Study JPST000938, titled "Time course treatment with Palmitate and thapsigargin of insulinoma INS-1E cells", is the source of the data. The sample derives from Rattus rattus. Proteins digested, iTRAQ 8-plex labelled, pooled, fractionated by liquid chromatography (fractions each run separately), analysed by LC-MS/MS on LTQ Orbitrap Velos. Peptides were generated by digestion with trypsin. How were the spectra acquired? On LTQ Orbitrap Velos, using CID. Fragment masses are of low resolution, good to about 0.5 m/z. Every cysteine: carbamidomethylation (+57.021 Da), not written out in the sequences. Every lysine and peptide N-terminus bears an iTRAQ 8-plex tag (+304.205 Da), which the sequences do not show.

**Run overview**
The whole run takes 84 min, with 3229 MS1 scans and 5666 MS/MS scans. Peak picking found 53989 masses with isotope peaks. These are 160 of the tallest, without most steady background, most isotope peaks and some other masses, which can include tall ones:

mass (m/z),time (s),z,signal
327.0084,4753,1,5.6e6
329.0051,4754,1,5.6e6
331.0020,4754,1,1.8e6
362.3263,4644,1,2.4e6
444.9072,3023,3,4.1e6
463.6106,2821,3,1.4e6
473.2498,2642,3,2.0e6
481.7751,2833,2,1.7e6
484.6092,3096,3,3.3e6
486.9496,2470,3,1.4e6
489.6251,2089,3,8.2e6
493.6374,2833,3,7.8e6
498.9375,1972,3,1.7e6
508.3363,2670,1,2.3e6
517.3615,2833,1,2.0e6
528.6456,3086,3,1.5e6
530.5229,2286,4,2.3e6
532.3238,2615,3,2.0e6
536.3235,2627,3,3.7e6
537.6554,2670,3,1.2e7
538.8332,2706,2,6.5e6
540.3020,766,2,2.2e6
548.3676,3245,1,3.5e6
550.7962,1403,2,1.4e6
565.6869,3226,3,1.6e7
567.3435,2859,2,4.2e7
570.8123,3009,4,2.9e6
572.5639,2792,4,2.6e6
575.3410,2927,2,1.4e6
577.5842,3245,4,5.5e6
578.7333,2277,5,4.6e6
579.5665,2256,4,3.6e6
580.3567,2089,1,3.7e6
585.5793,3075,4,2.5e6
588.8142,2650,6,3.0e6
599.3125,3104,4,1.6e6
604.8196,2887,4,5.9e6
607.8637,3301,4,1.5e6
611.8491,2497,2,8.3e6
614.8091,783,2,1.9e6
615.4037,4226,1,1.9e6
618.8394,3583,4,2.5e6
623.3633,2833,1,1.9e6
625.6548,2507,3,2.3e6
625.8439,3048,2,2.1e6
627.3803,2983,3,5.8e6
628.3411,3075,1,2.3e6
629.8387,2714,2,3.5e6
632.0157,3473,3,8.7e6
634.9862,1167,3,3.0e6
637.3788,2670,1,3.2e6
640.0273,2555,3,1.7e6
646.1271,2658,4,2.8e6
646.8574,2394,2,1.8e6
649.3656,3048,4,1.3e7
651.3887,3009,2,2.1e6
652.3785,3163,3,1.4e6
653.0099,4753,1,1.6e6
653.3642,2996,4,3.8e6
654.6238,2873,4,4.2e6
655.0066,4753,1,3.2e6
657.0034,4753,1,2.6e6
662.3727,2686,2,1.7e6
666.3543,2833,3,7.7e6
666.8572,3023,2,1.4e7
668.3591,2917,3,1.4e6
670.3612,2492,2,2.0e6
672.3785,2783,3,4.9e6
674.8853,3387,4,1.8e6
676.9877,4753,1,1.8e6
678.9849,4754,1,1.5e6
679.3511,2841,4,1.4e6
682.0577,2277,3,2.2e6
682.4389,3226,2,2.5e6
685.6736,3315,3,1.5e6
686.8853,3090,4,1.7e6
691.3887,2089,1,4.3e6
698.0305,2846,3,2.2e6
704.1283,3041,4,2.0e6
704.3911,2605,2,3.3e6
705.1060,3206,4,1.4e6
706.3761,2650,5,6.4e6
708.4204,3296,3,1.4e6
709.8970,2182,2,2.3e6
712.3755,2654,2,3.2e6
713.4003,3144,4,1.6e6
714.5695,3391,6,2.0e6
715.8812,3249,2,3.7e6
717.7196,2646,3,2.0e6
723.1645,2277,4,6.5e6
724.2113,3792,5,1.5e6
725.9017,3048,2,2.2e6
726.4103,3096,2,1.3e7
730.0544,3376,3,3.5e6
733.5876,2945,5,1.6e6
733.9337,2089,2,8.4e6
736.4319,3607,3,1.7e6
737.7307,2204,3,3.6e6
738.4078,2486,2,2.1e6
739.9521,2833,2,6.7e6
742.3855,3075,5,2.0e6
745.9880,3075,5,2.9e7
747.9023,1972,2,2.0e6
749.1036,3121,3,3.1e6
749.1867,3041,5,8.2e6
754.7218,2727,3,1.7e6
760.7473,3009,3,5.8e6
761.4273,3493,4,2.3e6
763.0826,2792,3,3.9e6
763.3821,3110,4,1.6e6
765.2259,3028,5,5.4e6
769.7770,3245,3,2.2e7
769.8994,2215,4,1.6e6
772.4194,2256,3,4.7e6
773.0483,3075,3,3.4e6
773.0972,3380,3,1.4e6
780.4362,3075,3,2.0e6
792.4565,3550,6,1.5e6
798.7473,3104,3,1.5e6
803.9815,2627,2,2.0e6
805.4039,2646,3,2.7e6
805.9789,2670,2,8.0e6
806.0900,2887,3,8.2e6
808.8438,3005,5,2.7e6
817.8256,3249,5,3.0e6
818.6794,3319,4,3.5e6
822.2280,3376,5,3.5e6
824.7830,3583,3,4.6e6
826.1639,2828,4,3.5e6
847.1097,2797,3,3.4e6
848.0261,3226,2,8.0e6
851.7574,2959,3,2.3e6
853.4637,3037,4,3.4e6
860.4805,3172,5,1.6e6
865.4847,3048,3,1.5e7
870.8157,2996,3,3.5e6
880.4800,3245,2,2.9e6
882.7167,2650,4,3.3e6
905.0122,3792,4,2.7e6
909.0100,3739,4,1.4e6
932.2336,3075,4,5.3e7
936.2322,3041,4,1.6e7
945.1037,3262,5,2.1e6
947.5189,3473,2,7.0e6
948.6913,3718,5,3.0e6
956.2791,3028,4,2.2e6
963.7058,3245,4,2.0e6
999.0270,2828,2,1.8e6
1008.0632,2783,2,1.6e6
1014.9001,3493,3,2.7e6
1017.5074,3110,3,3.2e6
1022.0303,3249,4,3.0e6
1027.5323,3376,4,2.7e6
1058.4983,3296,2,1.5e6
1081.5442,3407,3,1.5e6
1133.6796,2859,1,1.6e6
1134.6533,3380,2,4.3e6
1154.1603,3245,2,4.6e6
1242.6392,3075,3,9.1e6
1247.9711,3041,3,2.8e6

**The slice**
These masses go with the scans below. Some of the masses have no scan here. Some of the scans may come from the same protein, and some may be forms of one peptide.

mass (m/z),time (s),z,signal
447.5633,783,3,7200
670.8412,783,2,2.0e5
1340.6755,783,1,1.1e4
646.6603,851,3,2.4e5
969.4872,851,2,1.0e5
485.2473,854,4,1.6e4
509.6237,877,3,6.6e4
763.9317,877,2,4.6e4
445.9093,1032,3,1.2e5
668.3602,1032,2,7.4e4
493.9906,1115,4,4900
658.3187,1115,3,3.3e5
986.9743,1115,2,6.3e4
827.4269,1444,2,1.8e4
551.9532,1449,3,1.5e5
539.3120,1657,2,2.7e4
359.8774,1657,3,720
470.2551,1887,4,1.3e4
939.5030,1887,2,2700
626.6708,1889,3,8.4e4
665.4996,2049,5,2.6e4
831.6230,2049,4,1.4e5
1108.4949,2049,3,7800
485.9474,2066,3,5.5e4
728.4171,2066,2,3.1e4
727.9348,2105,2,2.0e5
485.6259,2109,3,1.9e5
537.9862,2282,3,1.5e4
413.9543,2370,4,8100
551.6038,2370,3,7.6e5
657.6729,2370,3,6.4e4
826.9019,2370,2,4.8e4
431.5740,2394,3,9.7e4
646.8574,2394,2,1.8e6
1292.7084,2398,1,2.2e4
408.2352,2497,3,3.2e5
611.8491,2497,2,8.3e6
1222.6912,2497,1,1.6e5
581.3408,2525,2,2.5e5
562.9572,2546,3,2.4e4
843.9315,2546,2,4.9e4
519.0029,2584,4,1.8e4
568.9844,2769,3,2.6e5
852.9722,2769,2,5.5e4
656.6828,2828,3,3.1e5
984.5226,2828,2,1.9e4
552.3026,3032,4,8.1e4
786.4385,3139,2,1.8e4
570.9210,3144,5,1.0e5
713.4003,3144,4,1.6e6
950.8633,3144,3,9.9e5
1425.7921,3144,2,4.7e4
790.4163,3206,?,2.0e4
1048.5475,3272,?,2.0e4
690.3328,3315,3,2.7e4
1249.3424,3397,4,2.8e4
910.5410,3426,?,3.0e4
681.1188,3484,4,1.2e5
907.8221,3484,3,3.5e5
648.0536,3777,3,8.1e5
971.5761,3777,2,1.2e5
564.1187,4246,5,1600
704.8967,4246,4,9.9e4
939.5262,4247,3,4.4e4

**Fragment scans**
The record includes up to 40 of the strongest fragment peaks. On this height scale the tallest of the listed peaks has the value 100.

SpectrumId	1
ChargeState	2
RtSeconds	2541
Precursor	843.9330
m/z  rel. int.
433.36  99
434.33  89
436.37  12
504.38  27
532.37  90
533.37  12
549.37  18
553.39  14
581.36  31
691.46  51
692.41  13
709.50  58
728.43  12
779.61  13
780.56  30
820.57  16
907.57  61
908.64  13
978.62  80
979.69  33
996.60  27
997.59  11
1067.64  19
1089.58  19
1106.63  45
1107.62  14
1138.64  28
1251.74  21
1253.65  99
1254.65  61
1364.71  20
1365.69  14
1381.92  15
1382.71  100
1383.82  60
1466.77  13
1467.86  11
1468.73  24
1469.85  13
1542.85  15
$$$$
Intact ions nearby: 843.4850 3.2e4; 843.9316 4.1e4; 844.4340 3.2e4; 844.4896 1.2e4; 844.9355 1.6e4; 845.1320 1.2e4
Assignments:
- 1253.65: y12
- 532.37: y5-NH3
- 978.62: y10
- 1254.65: y12 isotope
- 907.57: y9
- 709.50: b3
- 691.46: y7
- 1106.63: y11
- 979.69: y10 isotope
- 581.36: b2
- 780.56: b4
- 1138.64: b8
- 996.60: b6
- 1251.74: b9
- 1067.64: b7
- 1089.58: y11-NH3
- 549.37: y5
- 820.57: y8
- 553.39: a2
- 1107.62: y11 isotope
- 908.64: y9 isotope
- 533.37: y5-NH3 isotope
- 436.37: y4
- 997.59: b6 isotope
First choice: EFQASEAALSSSR
ID confidence: 0.99

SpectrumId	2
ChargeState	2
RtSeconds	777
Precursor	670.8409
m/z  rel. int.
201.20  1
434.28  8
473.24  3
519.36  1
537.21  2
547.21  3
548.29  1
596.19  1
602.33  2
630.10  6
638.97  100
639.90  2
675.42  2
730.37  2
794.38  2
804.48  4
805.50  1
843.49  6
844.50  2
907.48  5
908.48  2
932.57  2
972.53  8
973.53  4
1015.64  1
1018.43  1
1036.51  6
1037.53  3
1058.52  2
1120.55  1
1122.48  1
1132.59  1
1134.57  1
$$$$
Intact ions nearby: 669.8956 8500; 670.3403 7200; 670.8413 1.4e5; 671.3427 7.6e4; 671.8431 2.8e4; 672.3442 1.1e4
Assignments:
- 434.28: b1
- 907.48: y7
- 804.48: b4
- 675.42: b3
- 794.38: y6
- 908.48: y7 isotope
- 932.57: b5
- 805.50: b4 isotope
First choice: ELQEQM(ox)SR
ID confidence: 0.90

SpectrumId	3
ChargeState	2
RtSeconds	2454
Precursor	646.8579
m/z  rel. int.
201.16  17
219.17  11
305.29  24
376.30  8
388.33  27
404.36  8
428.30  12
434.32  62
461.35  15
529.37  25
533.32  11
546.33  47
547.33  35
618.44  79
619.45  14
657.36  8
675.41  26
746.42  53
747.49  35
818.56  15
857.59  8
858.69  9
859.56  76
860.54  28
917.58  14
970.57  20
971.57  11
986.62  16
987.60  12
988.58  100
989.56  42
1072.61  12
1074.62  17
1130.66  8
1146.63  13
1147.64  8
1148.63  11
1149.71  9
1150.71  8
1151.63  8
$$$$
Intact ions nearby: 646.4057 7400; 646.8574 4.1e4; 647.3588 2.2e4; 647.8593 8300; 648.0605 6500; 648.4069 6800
Assignments:
- 618.44: b3
- 859.56: y9
- 434.32: b1
- 746.42: y8
- 546.33: y6
- 860.54: y9 isotope
- 675.41: y7
- 529.37: b2-H2O or y6-NH3
- 986.62: b7-H2O
- 818.56: b5
- 619.45: b3 isotope
- 917.58: b6
- 987.60: b7-H2O isotope
- 376.30: y4
- 657.36: y7-H2O
First choice: ELAEAVSGGR
ID confidence: 0.99

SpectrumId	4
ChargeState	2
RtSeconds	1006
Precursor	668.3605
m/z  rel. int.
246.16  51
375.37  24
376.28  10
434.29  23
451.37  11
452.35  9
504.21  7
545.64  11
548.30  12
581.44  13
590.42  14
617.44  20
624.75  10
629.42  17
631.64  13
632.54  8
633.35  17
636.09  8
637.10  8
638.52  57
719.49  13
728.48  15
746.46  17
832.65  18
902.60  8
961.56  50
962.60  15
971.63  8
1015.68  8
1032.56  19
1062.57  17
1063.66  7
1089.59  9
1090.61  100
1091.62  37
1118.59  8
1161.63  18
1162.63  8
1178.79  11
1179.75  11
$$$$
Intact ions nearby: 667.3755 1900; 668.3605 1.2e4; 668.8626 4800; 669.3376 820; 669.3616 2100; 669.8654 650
Assignments:
- 1090.61: b6
- 246.16: y2
- 961.56: b5
- 1091.62: b6 isotope
- 375.37: y3
- 434.29: b1
- 617.44: y5
- 1161.63: b7
- 832.65: b4
- 746.46: y6
- 728.48: y6-H2O
- 962.60: b5 isotope
- 590.42: b2
- 719.49: b3
- 581.44: b7++
- 1162.63: b7 isotope
- 902.60: y7
- 504.21: y4
First choice: ERELEEAR
ID confidence: 0.99

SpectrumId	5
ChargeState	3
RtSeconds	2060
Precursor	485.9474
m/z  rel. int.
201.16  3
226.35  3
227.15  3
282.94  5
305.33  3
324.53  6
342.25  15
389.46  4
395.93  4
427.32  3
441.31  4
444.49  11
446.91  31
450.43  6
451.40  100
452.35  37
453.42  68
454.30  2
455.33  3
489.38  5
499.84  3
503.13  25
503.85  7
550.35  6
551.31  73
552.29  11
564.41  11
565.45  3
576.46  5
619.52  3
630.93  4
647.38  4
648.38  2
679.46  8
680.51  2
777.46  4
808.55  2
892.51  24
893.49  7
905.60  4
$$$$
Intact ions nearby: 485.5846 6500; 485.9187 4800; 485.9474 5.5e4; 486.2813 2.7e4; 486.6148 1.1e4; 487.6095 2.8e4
Assignments:
- 451.40: y1
- 551.31: b2
- 453.42: y5++
- 446.91: b5++
- 503.13: y6++ or b6++
- 892.51: b5
- 552.29: b2 isotope
- 564.41: y2
- 444.49: y5-H2O++
- 679.46: y3
- 893.49: b5 isotope
- 905.60: y5
- 777.46: b4
- 226.35: y1++
- 565.45: y2 isotope
- 808.55: y4
- 680.51: y3 isotope
First choice: M(ox)VPEDIK
ID confidence: 0.99

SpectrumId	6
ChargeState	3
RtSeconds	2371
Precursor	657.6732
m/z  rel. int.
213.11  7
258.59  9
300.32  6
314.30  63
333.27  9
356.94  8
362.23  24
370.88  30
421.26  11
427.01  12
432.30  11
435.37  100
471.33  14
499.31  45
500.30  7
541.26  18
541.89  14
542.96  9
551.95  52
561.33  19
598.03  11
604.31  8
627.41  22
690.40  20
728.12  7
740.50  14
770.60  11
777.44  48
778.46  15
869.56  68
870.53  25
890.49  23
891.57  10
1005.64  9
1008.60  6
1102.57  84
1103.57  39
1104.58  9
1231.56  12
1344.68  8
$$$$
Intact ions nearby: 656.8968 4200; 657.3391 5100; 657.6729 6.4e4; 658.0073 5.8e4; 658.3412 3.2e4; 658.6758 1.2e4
Assignments:
- 435.37: b5++
- 1102.57: y10
- 869.56: b5
- 314.30: b3++
- 551.95: y10++
- 777.44: y7
- 499.31: b2
- 1103.57: y10 isotope
- 370.88: b4++
- 870.53: b5 isotope
- 362.23: b1
- 890.49: y8
- 627.41: b3
- 690.40: y6
- 561.33: y5
- 541.26: b7++
- 778.46: y7 isotope
- 740.50: b4
- 471.33: a2
- 1231.56: y11
- 598.03: b8++
- 770.60: b11++
- 432.30: y4
- 891.57: y8 isotope
- 1005.64: y9
- 333.27: y3
- 1344.68: y12
- 500.30: b2 isotope
- 728.12: y13-H2O++
First choice: GHQLEPDLSEEVSAR
ID confidence: 0.99

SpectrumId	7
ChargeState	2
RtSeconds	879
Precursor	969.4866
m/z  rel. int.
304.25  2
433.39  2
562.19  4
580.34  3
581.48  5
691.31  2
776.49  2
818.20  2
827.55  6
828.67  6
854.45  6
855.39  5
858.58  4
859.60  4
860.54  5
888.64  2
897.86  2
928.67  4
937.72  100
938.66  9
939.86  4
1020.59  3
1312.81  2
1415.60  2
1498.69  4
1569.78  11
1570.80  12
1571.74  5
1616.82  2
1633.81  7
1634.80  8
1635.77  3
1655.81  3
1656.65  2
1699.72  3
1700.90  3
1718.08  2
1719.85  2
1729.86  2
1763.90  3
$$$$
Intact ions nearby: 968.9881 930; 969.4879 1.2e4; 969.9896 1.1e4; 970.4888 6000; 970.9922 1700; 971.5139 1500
Assignments:
- 937.72: b3-H2O
- 1634.80: b8
- 854.45: y6
- 562.19: y4
- 1763.90: b9
- 1635.77: b8 isotope
- 304.25: y2
- 691.31: y5
- 1616.82: b8-H2O
First choice: AM(ox)KEYEEEER
ID confidence: 0.99

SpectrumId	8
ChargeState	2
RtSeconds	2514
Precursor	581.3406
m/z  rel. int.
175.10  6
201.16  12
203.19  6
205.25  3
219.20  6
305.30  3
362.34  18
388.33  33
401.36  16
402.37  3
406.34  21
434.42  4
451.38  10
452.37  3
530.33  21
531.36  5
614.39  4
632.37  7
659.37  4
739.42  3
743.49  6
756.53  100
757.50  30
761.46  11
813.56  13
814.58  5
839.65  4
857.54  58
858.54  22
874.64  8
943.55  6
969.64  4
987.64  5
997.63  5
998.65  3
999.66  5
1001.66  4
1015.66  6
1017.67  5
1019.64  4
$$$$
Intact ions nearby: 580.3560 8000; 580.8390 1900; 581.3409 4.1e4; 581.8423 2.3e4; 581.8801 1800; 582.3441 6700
Assignments:
- 756.53: y6
- 757.50: y6 isotope
- 406.34: b1
- 530.33: y4
- 401.36: y3
- 761.46: b4
- 874.64: b5
- 632.37: b3
- 743.49: b4-H2O
- 175.10: y1
- 987.64: b6
- 531.36: y4 isotope
- 614.39: b3-H2O
- 659.37: y5
- 969.64: b6-H2O
- 402.37: y3 isotope
- 739.42: y6-NH3
First choice: TPEELLR
ID confidence: 0.99

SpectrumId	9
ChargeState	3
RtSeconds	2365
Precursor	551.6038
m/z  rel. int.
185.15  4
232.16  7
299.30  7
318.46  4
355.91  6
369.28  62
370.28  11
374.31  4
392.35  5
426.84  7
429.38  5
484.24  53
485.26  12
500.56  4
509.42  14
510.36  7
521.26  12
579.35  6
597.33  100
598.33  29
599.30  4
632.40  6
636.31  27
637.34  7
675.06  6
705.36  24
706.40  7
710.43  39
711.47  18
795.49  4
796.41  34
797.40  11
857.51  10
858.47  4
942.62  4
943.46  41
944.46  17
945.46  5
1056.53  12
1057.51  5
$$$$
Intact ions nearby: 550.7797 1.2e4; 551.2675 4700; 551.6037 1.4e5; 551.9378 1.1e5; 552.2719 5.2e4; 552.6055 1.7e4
Assignments:
- 597.33: y5
- 369.28: y3
- 484.24: y4
- 943.46: b5
- 710.43: y6
- 796.41: b4
- 598.33: y5 isotope
- 636.31: b3
- 944.46: b5 isotope
- 509.42: y8++
- 1056.53: b6
- 521.26: b2
- 485.26: y4 isotope
- 370.28: y3 isotope
- 797.40: b4 isotope
- 857.51: y7
- 637.34: b3 isotope
- 232.16: y2
- 299.30: y5++
- 355.91: y6++
- 579.35: y5-H2O
- 392.35: b1
- 1057.51: b6 isotope
- 429.38: y7++
- 858.47: y7 isotope
- 185.15: y3++
First choice: SEDCFILDHGR
ID confidence: 0.99

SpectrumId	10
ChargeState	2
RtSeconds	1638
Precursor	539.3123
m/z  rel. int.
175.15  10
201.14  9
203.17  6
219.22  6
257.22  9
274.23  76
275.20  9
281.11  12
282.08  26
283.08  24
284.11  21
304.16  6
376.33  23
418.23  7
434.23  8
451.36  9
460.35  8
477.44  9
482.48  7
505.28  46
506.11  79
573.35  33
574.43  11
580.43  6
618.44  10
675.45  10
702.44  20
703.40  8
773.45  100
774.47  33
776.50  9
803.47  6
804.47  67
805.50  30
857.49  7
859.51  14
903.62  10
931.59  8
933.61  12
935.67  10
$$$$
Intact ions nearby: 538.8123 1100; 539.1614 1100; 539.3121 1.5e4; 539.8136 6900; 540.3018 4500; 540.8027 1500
Assignments:
- 274.23: y2
- 804.47: b5
- 505.28: b2
- 573.35: y5
- 805.50: b5 isotope
- 376.33: b1
- 702.44: y6
- 574.43: y5 isotope
- 175.15: y1
- 675.45: b4
- 618.44: b3
- 903.62: b6
- 257.22: y2-NH3
- 477.44: a2
- 776.50: a5
- 703.40: y6 isotope
- 460.35: y4
First choice: AELGEVR
ID confidence: 0.99

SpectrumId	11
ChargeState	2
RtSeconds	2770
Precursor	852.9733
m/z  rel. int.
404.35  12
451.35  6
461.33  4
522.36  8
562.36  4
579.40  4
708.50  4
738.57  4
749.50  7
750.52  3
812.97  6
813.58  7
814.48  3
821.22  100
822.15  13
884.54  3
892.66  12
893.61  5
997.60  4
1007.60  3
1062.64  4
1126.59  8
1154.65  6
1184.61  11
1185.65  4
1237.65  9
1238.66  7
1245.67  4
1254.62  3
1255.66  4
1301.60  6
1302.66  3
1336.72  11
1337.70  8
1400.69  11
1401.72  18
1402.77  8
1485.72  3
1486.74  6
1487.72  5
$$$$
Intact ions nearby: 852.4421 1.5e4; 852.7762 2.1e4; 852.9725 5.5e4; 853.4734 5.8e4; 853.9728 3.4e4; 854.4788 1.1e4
Assignments:
- 821.22: y4
- 822.15: y4 isotope
- 404.35: b1
- 892.66: y5
- 1237.65: b8-NH3
- 1126.59: b7
- 813.58: b4
- 1238.66: b8-NH3 isotope
- 451.35: y1
- 1154.65: y7
- 1301.60: y8
- 893.61: y5 isotope
- 708.50: y3
- 562.36: y2-NH3
- 997.60: b6
- 579.40: y2
- 1254.62: b8
- 1007.60: y6
- 1302.66: y8 isotope
- 814.48: b4 isotope
- 884.54: b5
First choice: VM(ox)FDALEQK
ID confidence: 0.99

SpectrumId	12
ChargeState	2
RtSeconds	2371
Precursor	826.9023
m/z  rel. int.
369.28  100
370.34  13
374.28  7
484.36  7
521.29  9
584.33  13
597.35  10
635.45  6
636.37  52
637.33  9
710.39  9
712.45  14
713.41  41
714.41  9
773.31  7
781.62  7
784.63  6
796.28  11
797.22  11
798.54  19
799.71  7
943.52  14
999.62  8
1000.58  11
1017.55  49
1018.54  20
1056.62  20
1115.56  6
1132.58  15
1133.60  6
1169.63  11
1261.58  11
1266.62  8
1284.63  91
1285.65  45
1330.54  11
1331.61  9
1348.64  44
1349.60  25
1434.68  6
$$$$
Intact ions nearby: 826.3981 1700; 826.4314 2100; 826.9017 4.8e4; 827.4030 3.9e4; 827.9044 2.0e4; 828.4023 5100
The same neutral mass as scan 9, at another charge and at about the same time. Shared peaks include scan 9's b3, b4, b5, b6, y3, y4, y5 and y6.
Assignments:
- 369.28: y3
- 1284.63: b8
- 636.37: b3
- 1017.55: y8
- 1285.65: b8 isotope
- 1018.54: y8 isotope
- 1056.62: b6
- 1132.58: y9
- 943.52: b5
- 370.34: y3 isotope
- 1000.58: y8-NH3
- 1169.63: b7
- 796.28: b4
- 1261.58: y10
- 597.35: y5
- 521.29: b2
- 710.39: y6
- 637.33: b3 isotope
- 1266.62: b8-H2O
- 999.62: y8-H2O
- 484.36: y4
- 1115.56: y9-NH3
- 1133.60: y9 isotope
First choice: SEDCFILDHGR
ID confidence: 0.99

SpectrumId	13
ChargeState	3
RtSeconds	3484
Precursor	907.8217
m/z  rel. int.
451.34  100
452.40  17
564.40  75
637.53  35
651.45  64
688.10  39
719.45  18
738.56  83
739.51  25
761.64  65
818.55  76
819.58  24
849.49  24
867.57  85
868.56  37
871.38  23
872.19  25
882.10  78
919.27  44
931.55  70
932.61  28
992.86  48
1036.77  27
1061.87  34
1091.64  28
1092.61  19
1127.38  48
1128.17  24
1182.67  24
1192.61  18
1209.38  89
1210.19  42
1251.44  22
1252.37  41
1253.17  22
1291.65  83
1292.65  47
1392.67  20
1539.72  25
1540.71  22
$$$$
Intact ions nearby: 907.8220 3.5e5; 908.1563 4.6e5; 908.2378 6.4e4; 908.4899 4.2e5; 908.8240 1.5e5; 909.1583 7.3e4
Assignments:
- 451.34: y1
- 867.57: y5
- 738.56: y4
- 1291.65: b9
- 818.55: b5
- 564.40: y2
- 931.55: b6
- 761.64: b11-H2O++
- 651.45: y3
- 1127.38: b18-H2O++
- 992.86: b15++
- 1292.65: b9 isotope
- 919.27: b14-H2O++
- 688.10: b10-H2O++
- 868.56: y5 isotope
- 637.53: b9-H2O++
- 932.61: b6 isotope
- 1091.64: b7
- 1539.72: b11
- 739.51: y4 isotope
- 819.58: b5 isotope
- 1182.67: y8
- 849.49: y5-H2O
- 871.38: b13++
- 1540.71: b11 isotope
- 1392.67: b10
- 1092.61: b7 isotope
- 719.45: b4
- 1192.61: b8
- 452.40: y1 isotope
First choice: GQTQVLCTVTFDSLESSIK
ID confidence: 0.99

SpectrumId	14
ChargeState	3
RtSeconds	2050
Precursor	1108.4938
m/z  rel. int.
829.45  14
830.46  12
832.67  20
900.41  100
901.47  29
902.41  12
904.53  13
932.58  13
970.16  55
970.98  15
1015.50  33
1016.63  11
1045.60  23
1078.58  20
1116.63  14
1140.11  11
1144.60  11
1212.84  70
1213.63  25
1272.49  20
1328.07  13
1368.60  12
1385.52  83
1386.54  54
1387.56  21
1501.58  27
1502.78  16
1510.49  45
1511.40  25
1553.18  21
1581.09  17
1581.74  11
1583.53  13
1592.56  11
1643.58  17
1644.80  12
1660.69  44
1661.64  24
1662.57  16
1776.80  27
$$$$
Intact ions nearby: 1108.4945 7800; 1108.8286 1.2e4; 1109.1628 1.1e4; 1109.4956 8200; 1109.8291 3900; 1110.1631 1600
Assignments:
- 900.41: y7
- 1385.52: y11
- 1212.84: b16++
- 970.16: b12++
- 1386.54: y11 isotope
- 1660.69: y13
- 1015.50: y8
- 901.47: y7 isotope
- 1661.64: y13 isotope
- 1045.60: b7
- 1272.49: y10
- 832.67: b10++ or b17+++
- 1116.63: b8
- 829.45: y6
- 1328.07: b18++ or y20-H2O++
- 904.53: a6
- 932.58: b6
- 1368.60: y11-NH3
- 1016.63: y8 isotope
- 1144.60: y9
- 1140.11: y16++
First choice: CGESGHLAKDCDLQEDACYNCGR
ID confidence: 0.99

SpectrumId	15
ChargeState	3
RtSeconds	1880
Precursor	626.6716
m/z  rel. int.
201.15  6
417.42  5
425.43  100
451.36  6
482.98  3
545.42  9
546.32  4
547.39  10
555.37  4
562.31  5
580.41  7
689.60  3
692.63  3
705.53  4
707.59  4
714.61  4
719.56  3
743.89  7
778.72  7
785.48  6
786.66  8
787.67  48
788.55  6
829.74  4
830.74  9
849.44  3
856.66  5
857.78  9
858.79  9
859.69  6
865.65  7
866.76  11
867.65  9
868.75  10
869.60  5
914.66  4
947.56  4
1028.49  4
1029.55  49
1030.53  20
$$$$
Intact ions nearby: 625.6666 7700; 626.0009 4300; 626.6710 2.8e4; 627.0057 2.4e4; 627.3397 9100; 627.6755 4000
Assignments:
- 425.43: y4++
- 1029.55: b6
- 1030.53: b6 isotope
- 547.39: y6++
- 580.41: y2
- 743.89: y9++
- 451.36: y1
- 785.48: b4
- 562.31: y2-H2O
- 914.66: b5
- 714.61: b9++
- 947.56: y5-NH3
- 705.53: b9-H2O++
- 555.37: b2
- 482.98: y5++
- 719.56: y3-NH3
- 849.44: y4
First choice: SYTEEDLREK
ID confidence: 0.99

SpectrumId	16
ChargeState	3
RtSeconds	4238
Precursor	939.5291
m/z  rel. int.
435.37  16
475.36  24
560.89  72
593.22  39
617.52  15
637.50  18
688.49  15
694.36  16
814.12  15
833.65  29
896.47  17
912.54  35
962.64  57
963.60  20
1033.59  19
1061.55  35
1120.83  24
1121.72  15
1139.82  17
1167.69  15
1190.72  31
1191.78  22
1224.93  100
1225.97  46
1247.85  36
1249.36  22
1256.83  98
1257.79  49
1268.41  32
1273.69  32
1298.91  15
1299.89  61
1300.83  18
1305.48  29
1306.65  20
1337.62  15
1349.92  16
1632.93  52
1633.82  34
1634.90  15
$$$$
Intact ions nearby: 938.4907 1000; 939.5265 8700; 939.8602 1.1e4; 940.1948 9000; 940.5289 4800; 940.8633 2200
Assignments:
- 1299.89: y8
- 962.64: b6
- 1632.93: b12
- 593.22: y7++
- 1061.55: b7
- 1633.82: b12 isotope
- 1190.72: b8
- 833.65: b5
- 475.36: b2
- 963.60: b6 isotope
- 637.50: b9-H2O++
- 1300.83: y8 isotope
- 435.37: y3
- 688.49: b4-NH3
- 814.12: y11++
- 1167.69: y7-NH3
First choice: GLTEQEVETILDKAM(ox)VLFR
ID confidence: 0.99

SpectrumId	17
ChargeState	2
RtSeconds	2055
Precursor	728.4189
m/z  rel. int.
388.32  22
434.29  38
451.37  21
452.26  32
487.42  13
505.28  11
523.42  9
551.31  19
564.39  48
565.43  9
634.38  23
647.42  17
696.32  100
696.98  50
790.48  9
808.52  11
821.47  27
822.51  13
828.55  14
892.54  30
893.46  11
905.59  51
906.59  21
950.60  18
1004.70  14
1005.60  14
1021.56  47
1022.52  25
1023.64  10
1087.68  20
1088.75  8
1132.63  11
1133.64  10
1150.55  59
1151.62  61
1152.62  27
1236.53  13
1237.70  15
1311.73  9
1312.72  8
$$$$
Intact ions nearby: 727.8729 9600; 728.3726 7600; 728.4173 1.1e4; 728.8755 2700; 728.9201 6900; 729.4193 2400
Same neutral mass as scan 5, at another charge and at about the same time. Recurring here: scan 5's b2, b5, y1, y2, y4 and y5.
Assignments:
- 905.59: y5
- 564.39: y2
- 452.26: b1
- 892.54: b5
- 906.59: y5 isotope
- 451.37: y1
- 551.31: b2
- 1004.70: y6
- 1005.60: b6
- 808.52: y4
- 893.46: b5 isotope
- 523.42: a2
- 565.43: y2 isotope
- 790.48: y4-H2O
First choice: M(ox)VPEDIK
ID confidence: 0.99

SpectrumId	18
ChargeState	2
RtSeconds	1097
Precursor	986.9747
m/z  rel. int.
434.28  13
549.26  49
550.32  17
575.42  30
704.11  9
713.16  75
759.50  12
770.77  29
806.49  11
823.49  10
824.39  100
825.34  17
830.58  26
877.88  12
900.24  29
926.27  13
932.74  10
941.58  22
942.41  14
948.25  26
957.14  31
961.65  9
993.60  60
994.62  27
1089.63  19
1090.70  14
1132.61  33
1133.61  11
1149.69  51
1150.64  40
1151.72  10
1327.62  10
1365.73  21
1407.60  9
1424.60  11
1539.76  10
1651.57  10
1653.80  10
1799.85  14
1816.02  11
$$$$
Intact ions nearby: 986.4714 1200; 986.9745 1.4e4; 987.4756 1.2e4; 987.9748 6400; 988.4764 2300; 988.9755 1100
Assignments:
- 824.39: b4
- 713.16: y11++
- 993.60: y8
- 1149.69: y9
- 549.26: b2
- 1150.64: y9 isotope
- 1132.61: y9-NH3
- 575.42: y9++
- 900.24: b12++
- 994.62: y8 isotope
- 830.58: y7
- 550.32: b2 isotope
- 825.34: b4 isotope
- 434.28: b1
- 759.50: y6
- 1133.61: y9-NH3 isotope
- 1424.60: y11
- 806.49: b4-H2O
- 1539.76: y12
- 1653.80: b11-NH3
- 1327.62: b8
- 704.11: y11-H2O++
First choice: EDCDRYALQSQQR
ID confidence: 0.99

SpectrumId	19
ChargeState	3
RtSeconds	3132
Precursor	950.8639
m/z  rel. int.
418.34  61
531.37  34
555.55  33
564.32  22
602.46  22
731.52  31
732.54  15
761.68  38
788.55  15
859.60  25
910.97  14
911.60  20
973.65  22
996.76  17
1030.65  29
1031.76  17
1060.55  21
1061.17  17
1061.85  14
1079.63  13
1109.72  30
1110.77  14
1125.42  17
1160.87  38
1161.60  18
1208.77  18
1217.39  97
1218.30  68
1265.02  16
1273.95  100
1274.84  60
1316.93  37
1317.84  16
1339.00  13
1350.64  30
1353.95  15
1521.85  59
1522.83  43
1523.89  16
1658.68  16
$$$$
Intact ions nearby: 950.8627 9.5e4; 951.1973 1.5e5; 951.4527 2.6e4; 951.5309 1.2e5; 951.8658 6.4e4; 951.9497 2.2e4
Assignments:
- 1217.39: y20++
- 418.34: b1
- 1521.85: y10
- 1522.83: y10 isotope
- 761.68: y10++
- 1160.87: y19++
- 531.37: b2
- 555.55: y6++
- 731.52: b4
- 1109.72: y6
- 1030.65: b8
- 859.60: b6
- 602.46: b3
- 973.65: b7
- 564.32: y4
- 1060.55: y17++
- 1031.76: b8 isotope
- 1125.42: y18++
- 996.76: y15++
- 788.55: b5
- 732.54: b4 isotope
- 910.97: y13++
- 1110.77: y6 isotope
- 1339.00: b20++
First choice: IIAEGANGPTTPEADKIFLER
ID confidence: 0.99

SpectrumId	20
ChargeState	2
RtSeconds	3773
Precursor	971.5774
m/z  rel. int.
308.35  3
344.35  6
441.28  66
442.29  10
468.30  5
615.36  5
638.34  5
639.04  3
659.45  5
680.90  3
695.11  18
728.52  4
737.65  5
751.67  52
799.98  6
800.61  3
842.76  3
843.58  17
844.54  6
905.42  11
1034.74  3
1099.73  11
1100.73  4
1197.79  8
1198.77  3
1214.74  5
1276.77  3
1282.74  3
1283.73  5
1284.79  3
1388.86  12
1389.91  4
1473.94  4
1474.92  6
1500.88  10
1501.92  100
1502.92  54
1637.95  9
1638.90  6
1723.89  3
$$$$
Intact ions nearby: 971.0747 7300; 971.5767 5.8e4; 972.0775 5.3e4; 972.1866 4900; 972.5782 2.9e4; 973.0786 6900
Assignments:
- 1501.92: b7
- 441.28: y4
- 1502.92: b7 isotope
- 751.67: b7++
- 695.11: b6++
- 843.58: b4
- 1388.86: b6
- 905.42: b10++
- 1099.73: y7
- 442.29: y4 isotope
- 1197.79: y8-NH3
- 844.54: b4 isotope
- 1474.92: y10
- 344.35: y3
- 799.98: b8++
- 468.30: b1
- 615.36: b2
- 1214.74: y8
- 728.52: b3
- 1100.73: y7 isotope
- 1473.94: a7
- 1389.91: b6 isotope
- 1198.77: y8-NH3 isotope
First choice: YFIDKLLPPID
ID confidence: 0.99

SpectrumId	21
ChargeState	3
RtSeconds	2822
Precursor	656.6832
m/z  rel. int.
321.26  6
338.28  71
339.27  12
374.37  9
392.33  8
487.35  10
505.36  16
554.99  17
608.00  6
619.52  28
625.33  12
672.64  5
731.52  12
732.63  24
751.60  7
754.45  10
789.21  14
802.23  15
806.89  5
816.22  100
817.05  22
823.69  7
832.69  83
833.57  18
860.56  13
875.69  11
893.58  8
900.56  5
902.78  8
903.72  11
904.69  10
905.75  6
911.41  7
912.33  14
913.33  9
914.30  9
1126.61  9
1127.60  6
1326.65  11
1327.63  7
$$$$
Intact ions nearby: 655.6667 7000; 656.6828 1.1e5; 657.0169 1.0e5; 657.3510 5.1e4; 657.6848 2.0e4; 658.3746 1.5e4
Assignments:
- 816.22: b12++
- 338.28: y2
- 619.52: y10++
- 732.63: y12++
- 554.99: y9++
- 505.36: y8++ or b2
- 789.21: y13++
- 860.56: b5
- 625.33: y5
- 731.52: b4
- 487.35: b2-H2O
- 754.45: y6
- 392.33: b1
- 893.58: y7-NH3
- 751.60: b11++
- 608.00: b8++
- 321.26: y2-NH3
- 806.89: b12-H2O++
- 672.64: b9++
First choice: SLPEEVVRETGEYR
ID confidence: 0.99

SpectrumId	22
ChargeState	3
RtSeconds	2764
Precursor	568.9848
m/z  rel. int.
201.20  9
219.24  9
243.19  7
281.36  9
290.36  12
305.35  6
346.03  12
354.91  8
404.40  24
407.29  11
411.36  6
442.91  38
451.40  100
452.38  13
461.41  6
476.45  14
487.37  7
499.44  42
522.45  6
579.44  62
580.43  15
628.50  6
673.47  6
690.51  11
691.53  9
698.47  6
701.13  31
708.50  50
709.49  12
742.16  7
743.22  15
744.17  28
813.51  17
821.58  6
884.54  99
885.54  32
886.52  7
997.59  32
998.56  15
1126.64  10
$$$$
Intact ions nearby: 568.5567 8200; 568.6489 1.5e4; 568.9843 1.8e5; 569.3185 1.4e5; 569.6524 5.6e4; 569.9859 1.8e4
The same neutral mass as scan 11, at another charge and at about the same time. Shared peaks include scan 11's b4, b5, b6, b7, y1, y2, y3 and y4.
Assignments:
- 451.40: y1
- 884.54: b5
- 579.44: y2
- 708.50: y3
- 499.44: b6++
- 442.91: b5++
- 885.54: b5 isotope
- 997.59: b6
- 404.40: b1
- 813.51: b4
- 998.56: b6 isotope
- 580.43: y2 isotope
- 452.38: y1 isotope
- 709.49: y3 isotope
- 290.36: y2++
- 407.29: b4++
- 690.51: y3-H2O
- 1126.64: b7
- 354.91: y3++
- 411.36: y4++
- 698.47: b3
- 821.58: y4
First choice: VM(ox)FDALEQK
ID confidence: 0.99

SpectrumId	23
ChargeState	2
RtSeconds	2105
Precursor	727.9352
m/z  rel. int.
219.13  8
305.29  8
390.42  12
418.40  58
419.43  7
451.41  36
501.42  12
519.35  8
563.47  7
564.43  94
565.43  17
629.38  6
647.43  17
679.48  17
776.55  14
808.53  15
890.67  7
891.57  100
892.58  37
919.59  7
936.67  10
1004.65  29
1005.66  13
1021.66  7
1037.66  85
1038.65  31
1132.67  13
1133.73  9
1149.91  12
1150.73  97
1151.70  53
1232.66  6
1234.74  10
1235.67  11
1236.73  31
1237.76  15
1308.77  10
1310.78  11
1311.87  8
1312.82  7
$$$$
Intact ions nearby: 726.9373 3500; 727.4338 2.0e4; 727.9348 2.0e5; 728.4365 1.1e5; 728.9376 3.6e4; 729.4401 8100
Assignments:
- 891.57: b5
- 564.43: y2
- 1037.66: y6
- 418.40: b1
- 892.58: b5 isotope
- 451.41: y1
- 1038.65: y6 isotope
- 1004.65: b6
- 565.43: y2 isotope
- 647.43: b3
- 679.48: y3
- 808.53: y4
- 776.55: b4
- 1005.66: b6 isotope
- 390.42: a1
- 501.42: b2-H2O
- 936.67: y5
- 519.35: b2 or y6++
- 919.59: y5-NH3
- 419.43: b1 isotope
- 629.38: b3-H2O
First choice: ITQEDIK
ID confidence: 0.90
Alternative assignments: LTQEDLK (0.05)
The I/L forms fit the peaks equally well.

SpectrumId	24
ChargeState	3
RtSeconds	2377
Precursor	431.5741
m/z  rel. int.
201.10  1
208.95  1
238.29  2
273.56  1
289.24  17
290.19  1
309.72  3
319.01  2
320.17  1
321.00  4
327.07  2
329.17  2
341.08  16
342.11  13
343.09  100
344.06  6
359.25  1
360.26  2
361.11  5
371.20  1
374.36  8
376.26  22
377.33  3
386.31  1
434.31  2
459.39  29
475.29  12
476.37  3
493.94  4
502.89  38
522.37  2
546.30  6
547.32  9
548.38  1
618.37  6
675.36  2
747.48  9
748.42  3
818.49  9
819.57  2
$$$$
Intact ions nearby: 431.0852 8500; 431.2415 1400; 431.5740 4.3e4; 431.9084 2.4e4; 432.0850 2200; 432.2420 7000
The same neutral mass as scan 3, in a different charge state. The peaks in common include scan 3's b1, b3, b5, y4, y6 and y7.
Assignments:
- 502.89: b7++
- 459.39: b6++
- 376.26: y4
- 289.24: y3
- 475.29: y5
- 747.48: b4
- 818.49: b5
- 547.32: b2
- 618.37: b3
- 546.30: y6
- 493.94: b7-H2O++
- 377.33: y4 isotope
- 476.37: y5 isotope
- 748.42: b4 isotope
- 434.31: b1
- 819.57: b5 isotope
- 675.36: y7
- 548.38: b2 isotope
First choice: ELAEAVSGGR
ID confidence: 0.99

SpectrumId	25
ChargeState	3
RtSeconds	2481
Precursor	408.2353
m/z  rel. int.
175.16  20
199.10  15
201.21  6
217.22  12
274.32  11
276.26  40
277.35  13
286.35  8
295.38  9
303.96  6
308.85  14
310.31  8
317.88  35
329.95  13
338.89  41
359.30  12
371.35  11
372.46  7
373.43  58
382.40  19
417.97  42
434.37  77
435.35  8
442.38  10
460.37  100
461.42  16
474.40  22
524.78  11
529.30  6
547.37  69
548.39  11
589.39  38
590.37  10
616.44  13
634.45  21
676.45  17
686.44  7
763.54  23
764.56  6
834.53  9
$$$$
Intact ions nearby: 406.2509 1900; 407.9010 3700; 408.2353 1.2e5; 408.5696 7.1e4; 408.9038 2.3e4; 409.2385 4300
Assignments:
- 460.37: y4
- 434.37: b1
- 547.37: b2
- 373.43: b4-H2O++
- 417.97: b5++
- 338.89: y6++
- 276.26: y2
- 589.39: y5
- 317.88: b3++
- 763.54: b4
- 474.40: b6++
- 634.45: b3
- 175.16: y1
- 382.40: b4++
- 676.45: y6
- 461.42: y4 isotope
- 616.44: b3-H2O
- 329.95: y6-H2O++
- 371.35: y3-H2O
- 524.78: b7++
- 548.39: b2 isotope
- 590.37: y5 isotope
- 442.38: y4-H2O
- 295.38: y5++
- 834.53: b5
- 435.35: b1 isotope
- 286.35: y5-H2O++
- 764.56: b4 isotope
- 529.30: b2-H2O
First choice: ELSEALTR
ID confidence: 0.99

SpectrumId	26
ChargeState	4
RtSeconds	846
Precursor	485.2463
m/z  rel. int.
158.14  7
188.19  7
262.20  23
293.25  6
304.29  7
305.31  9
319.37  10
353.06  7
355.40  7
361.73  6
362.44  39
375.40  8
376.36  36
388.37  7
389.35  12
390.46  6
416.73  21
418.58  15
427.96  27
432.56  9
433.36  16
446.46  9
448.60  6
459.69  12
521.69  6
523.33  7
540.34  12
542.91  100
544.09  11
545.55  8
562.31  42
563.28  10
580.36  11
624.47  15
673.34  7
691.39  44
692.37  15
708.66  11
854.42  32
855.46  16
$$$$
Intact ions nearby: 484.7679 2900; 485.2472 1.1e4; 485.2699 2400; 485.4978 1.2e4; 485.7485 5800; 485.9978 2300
Same neutral mass as scan 7, in a different charge state. Shared peaks include scan 7's y2, y4, y5 and y6.
Assignments:
- 542.91: b4++
- 691.39: y5
- 562.31: y4
- 376.36: b1
- 854.42: y6
- 427.96: y6++
- 262.20: b2++
- 433.36: y3
- 855.46: y6 isotope
- 624.47: b5++
- 692.37: y5 isotope
- 708.66: y8++
- 563.28: y4 isotope
- 673.34: y5-H2O
- 523.33: b2
- 304.29: y2
- 158.14: y1-NH3
- 521.69: y9+++
First choice: AM(ox)KEYEEEER
ID confidence: 0.99

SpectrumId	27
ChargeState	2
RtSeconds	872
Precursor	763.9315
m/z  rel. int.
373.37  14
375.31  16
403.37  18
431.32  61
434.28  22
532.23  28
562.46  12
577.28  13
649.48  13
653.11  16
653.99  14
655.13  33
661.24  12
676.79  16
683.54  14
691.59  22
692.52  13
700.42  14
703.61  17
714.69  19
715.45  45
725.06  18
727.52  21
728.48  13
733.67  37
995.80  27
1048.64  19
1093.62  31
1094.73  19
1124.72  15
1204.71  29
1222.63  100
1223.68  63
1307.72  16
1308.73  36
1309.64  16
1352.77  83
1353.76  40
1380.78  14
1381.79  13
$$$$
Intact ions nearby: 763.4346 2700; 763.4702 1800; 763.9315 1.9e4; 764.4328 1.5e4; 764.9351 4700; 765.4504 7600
Assignments:
- 1352.77: b6
- 1353.76: b6 isotope
- 1093.62: y6
- 532.23: y4
- 995.80: b3
- 434.28: b1
- 1094.73: y6 isotope
- 403.37: y3
- 1124.72: b4
- 661.24: y5
First choice: EKEELDR
ID confidence: 0.85
Alternative assignments: EKEEIDR (0.10)
The I/L forms fit the peaks equally well.

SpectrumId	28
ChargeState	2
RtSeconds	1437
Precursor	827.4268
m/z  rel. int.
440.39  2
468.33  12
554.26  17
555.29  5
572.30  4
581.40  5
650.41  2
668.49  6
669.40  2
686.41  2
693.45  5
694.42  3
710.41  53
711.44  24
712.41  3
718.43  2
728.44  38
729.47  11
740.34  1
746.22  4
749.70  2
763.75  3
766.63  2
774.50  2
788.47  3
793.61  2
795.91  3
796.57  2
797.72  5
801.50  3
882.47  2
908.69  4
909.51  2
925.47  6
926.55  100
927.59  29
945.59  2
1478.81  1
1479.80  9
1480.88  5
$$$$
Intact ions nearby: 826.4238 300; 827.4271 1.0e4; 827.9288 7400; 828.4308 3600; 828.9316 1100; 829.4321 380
Assignments:
- 926.55: b5
- 710.41: b3
- 728.44: y6
- 927.59: b5 isotope
- 468.33: b1
- 729.47: y6 isotope
- 1479.80: b10
- 581.40: b2
- 693.45: b3-NH3
- 1480.88: b10 isotope
- 694.42: b3-NH3 isotope
- 793.61: b4-H2O
First choice: YIETDPANRDR
ID confidence: 0.99

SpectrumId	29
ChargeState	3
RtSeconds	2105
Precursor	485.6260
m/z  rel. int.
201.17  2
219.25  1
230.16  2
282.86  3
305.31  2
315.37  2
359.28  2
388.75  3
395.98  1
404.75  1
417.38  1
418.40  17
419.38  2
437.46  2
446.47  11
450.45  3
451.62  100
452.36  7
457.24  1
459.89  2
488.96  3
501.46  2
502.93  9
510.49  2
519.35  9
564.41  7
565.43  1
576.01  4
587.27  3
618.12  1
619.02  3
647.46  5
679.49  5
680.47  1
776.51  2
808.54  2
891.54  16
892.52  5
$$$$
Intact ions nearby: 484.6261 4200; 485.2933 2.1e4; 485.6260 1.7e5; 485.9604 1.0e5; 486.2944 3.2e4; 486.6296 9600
Same neutral mass as scan 23, at another charge and at about the same time. The peaks in common include scan 23's b1, b3, b4, b5, y1, y2, y3 and y4.
Assignments:
- 451.62: y1
- 418.40: b1
- 891.54: b5
- 446.47: b5++
- 519.35: b2 or y6++
- 502.93: b6++
- 564.41: y2
- 892.52: b5 isotope
- 679.49: y3
- 647.46: b3
- 388.75: b4++
- 282.86: y2++
- 419.38: b1 isotope
- 808.54: y4
- 776.51: b4
- 680.47: y3 isotope
- 565.43: y2 isotope
First choice: ITQEDIK
ID confidence: 0.90
Alternative assignments: LTQEDLK (0.05)
The I/L forms fit the peaks equally well.

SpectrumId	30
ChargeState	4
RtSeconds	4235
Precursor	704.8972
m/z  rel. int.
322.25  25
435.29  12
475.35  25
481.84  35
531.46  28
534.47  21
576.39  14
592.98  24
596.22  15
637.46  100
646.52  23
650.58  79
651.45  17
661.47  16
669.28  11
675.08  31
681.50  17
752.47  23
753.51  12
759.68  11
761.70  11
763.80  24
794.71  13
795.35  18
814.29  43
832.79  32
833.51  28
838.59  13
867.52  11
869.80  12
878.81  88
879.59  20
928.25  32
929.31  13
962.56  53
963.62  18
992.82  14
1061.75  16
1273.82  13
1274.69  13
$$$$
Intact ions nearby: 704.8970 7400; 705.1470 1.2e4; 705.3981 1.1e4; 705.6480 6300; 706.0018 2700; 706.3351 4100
The same neutral mass as scan 16, in a different charge state and at about the same time. Shared peaks include that scan's b2, b5, b6, b7, y3, y7++ and y11++.
Assignments:
- 637.46: b9-H2O++
- 878.81: y12++
- 650.58: y8++
- 962.56: b6
- 814.29: y11++
- 481.84: b6++
- 928.25: y13++
- 833.51: b5
- 531.46: b7++
- 322.25: y2
- 475.35: b2
- 763.80: y10++
- 592.98: y7++
- 646.52: b9++
- 752.47: y6
- 534.47: y4
- 963.62: b6 isotope
- 681.50: y5
- 1061.75: b7
- 992.82: y14++
- 576.39: b3
- 753.51: y6 isotope
- 435.29: y3
- 759.68: b11++
First choice: GLTEQEVETILDKAM(ox)VLFR
ID confidence: 0.99

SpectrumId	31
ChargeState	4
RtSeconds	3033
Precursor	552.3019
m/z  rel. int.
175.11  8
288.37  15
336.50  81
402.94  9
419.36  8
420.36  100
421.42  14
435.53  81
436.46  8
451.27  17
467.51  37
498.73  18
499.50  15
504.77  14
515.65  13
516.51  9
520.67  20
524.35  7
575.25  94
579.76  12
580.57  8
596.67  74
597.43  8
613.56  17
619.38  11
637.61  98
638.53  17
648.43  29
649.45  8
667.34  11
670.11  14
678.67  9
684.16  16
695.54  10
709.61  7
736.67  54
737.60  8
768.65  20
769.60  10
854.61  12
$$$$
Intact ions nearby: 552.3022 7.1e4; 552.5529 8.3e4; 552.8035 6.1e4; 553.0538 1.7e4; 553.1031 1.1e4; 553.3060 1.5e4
Assignments:
- 420.36: b1
- 637.61: b8++
- 336.50: y5++
- 596.67: y14+++
- 467.51: y7++
- 648.43: b3
- 520.67: y12+++
- 768.65: b10++
- 288.37: y2
- 421.42: b1 isotope
- 579.76: b7++ or y9-H2O++
- 402.94: b4++
- 649.45: b3 isotope
- 175.11: y1
First choice: DLDRLLQDM(ox)DINRLR
ID confidence: 0.99

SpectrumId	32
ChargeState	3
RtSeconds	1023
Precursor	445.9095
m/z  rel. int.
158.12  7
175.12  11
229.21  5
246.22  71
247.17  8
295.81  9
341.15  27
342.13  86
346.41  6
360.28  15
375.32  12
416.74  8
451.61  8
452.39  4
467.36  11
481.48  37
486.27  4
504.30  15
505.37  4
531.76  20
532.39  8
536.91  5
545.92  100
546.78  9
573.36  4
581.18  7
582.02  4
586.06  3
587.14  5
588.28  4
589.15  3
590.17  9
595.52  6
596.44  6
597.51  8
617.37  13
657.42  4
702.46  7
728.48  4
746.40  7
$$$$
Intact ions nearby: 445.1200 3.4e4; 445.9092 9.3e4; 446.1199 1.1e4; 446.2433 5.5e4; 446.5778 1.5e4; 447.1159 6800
The same neutral mass as scan 4, in a different charge state and at about the same time. Recurring here: that scan's y2, y3, y4, y5 and y6.
Assignments:
- 545.92: b6++
- 246.22: y2
- 481.48: b5++
- 504.30: y4
- 360.28: b3++
- 617.37: y5
- 375.32: y3
- 175.12: y1
- 295.81: b2++ or y7-H2O+++
- 416.74: b4++
- 746.40: y6
- 158.12: y1-NH3
- 702.46: b3-NH3
- 229.21: y2-NH3
- 573.36: b2-NH3
- 505.37: y4 isotope
- 486.27: y4-H2O
First choice: ERELEEAR
ID confidence: 0.99

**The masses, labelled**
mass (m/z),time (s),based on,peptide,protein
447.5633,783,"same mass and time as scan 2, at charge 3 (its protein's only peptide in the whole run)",ELQEQM(ox)SR,Bzw1 (rests on one peptide)
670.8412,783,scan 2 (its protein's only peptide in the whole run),ELQEQM(ox)SR,Bzw1 (rests on one peptide)
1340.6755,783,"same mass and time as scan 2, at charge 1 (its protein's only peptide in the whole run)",ELQEQM(ox)SR,Bzw1 (rests on one peptide)
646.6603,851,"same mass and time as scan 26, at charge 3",AM(ox)KEYEEEER,Cdc37
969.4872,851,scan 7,AM(ox)KEYEEEER,Cdc37
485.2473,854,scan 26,AM(ox)KEYEEEER,Cdc37
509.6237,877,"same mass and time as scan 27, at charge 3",EKEELDR,Cdc37 (or a close relative)
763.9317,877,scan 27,EKEELDR,Cdc37 (or a close relative)
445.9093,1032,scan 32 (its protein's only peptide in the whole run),ERELEEAR,Tln1 (rests on one peptide)
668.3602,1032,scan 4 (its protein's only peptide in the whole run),ERELEEAR,Tln1 (rests on one peptide)
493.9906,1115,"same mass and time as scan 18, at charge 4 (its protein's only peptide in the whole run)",EDCDRYALQSQQR,Acaa2 (rests on one peptide)
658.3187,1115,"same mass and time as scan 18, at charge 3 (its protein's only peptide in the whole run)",EDCDRYALQSQQR,Acaa2 (rests on one peptide)
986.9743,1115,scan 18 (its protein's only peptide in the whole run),EDCDRYALQSQQR,Acaa2 (rests on one peptide)
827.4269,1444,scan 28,YIETDPANRDR,Gsn
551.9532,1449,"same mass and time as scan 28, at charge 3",YIETDPANRDR,Gsn
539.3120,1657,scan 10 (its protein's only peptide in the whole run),AELGEVR,Ptpn23 (rests on one peptide)
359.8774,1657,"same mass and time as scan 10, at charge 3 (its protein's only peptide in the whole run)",AELGEVR,Ptpn23 (rests on one peptide)
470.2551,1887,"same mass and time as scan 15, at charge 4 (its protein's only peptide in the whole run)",SYTEEDLREK,Rbm45 (rests on one peptide)
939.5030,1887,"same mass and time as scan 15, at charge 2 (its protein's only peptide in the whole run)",SYTEEDLREK,Rbm45 (rests on one peptide)
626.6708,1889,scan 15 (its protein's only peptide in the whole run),SYTEEDLREK,Rbm45 (rests on one peptide)
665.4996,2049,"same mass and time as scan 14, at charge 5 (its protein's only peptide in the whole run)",CGESGHLAKDCDLQEDACYNCGR,Cnbp (rests on one peptide)
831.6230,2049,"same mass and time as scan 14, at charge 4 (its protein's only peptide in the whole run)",CGESGHLAKDCDLQEDACYNCGR,Cnbp (rests on one peptide)
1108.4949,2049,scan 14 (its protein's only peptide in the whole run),CGESGHLAKDCDLQEDACYNCGR,Cnbp (rests on one peptide)
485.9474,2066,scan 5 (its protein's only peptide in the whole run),M(ox)VPEDIK,Mov10 (rests on one peptide)
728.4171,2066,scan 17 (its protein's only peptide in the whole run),M(ox)VPEDIK,Mov10 (rests on one peptide)
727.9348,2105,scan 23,ITQEDIK,Usp47
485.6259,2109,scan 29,ITQEDIK,Usp47
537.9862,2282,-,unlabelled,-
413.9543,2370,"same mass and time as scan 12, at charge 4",SEDCFILDHGR,Gsn
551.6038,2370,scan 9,SEDCFILDHGR,Gsn
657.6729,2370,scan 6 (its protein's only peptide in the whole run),GHQLEPDLSEEVSAR,Senp2 (rests on one peptide)
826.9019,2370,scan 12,SEDCFILDHGR,Gsn
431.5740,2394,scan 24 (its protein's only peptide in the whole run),ELAEAVSGGR,Uba2 (rests on one peptide)
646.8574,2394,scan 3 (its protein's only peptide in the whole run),ELAEAVSGGR,Uba2 (rests on one peptide)
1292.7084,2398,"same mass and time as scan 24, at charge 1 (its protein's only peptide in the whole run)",ELAEAVSGGR,Uba2 (rests on one peptide)
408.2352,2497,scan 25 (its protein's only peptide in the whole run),ELSEALTR,Gars1 (rests on one peptide)
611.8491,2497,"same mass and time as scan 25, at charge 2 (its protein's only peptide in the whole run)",ELSEALTR,Gars1 (rests on one peptide)
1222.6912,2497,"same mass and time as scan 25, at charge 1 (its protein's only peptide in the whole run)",ELSEALTR,Gars1 (rests on one peptide)
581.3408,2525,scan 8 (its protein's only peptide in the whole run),TPEELLR,Chmp2a (rests on one peptide)
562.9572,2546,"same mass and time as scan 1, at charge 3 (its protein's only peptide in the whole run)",EFQASEAALSSSR,Kifc1 (rests on one peptide)
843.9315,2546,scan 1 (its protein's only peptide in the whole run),EFQASEAALSSSR,Kifc1 (rests on one peptide)
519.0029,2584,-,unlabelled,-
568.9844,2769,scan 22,VM(ox)FDALEQK,Usp47
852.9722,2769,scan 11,VM(ox)FDALEQK,Usp47
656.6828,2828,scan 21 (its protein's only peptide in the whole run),SLPEEVVRETGEYR,Rnf40 (rests on one peptide)
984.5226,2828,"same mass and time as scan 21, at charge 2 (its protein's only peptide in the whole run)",SLPEEVVRETGEYR,Rnf40 (rests on one peptide)
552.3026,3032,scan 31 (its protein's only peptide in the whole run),DLDRLLQDM(ox)DINRLR,Lrba (rests on one peptide)
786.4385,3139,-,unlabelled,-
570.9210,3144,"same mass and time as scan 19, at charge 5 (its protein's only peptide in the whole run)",IIAEGANGPTTPEADKIFLER,Glud1 (rests on one peptide)
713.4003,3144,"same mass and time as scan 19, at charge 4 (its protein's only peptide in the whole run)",IIAEGANGPTTPEADKIFLER,Glud1 (rests on one peptide)
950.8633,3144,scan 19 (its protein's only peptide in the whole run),IIAEGANGPTTPEADKIFLER,Glud1 (rests on one peptide)
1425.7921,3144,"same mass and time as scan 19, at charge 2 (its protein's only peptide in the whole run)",IIAEGANGPTTPEADKIFLER,Glud1 (rests on one peptide)
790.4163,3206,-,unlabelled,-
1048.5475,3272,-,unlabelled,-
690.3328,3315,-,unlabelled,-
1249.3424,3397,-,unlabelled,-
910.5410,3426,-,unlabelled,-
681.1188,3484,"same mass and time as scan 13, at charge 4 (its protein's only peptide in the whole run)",GQTQVLCTVTFDSLESSIK,Pnpt1 (rests on one peptide)
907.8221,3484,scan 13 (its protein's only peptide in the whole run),GQTQVLCTVTFDSLESSIK,Pnpt1 (rests on one peptide)
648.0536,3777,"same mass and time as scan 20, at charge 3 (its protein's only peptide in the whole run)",YFIDKLLPPID,Lypla1 (rests on one peptide)
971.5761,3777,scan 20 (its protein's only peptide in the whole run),YFIDKLLPPID,Lypla1 (rests on one peptide)
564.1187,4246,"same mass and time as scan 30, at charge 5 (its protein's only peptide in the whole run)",GLTEQEVETILDKAM(ox)VLFR,Cul3 (rests on one peptide)
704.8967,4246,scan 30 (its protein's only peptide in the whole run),GLTEQEVETILDKAM(ox)VLFR,Cul3 (rests on one peptide)
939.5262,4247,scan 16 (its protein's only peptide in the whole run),GLTEQEVETILDKAM(ox)VLFR,Cul3 (rests on one peptide)

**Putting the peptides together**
- Scans 7, 26 and 27: 2 peptides of Hsp90 co-chaperone Cdc37 (Cdc37, Q63692, Rattus norvegicus). These scans cover residues 46-52 and 275-284 of its 379 residues. 1 of the peptides could also come from a close relative.
- Scans 9, 12 and 28: 2 peptides of Gelsolin (Gsn, Q68FP1, Rattus norvegicus). These scans cover residues 326-336 and 728-738 of its 780 residues.
- Scans 11, 22, 23 and 29: 2 peptides of Ubiquitin carboxyl-terminal hydrolase 47 (Usp47, A0A8I6A571, Rattus norvegicus). These scans cover residues 279-287 and 547-553 of its 1395 residues.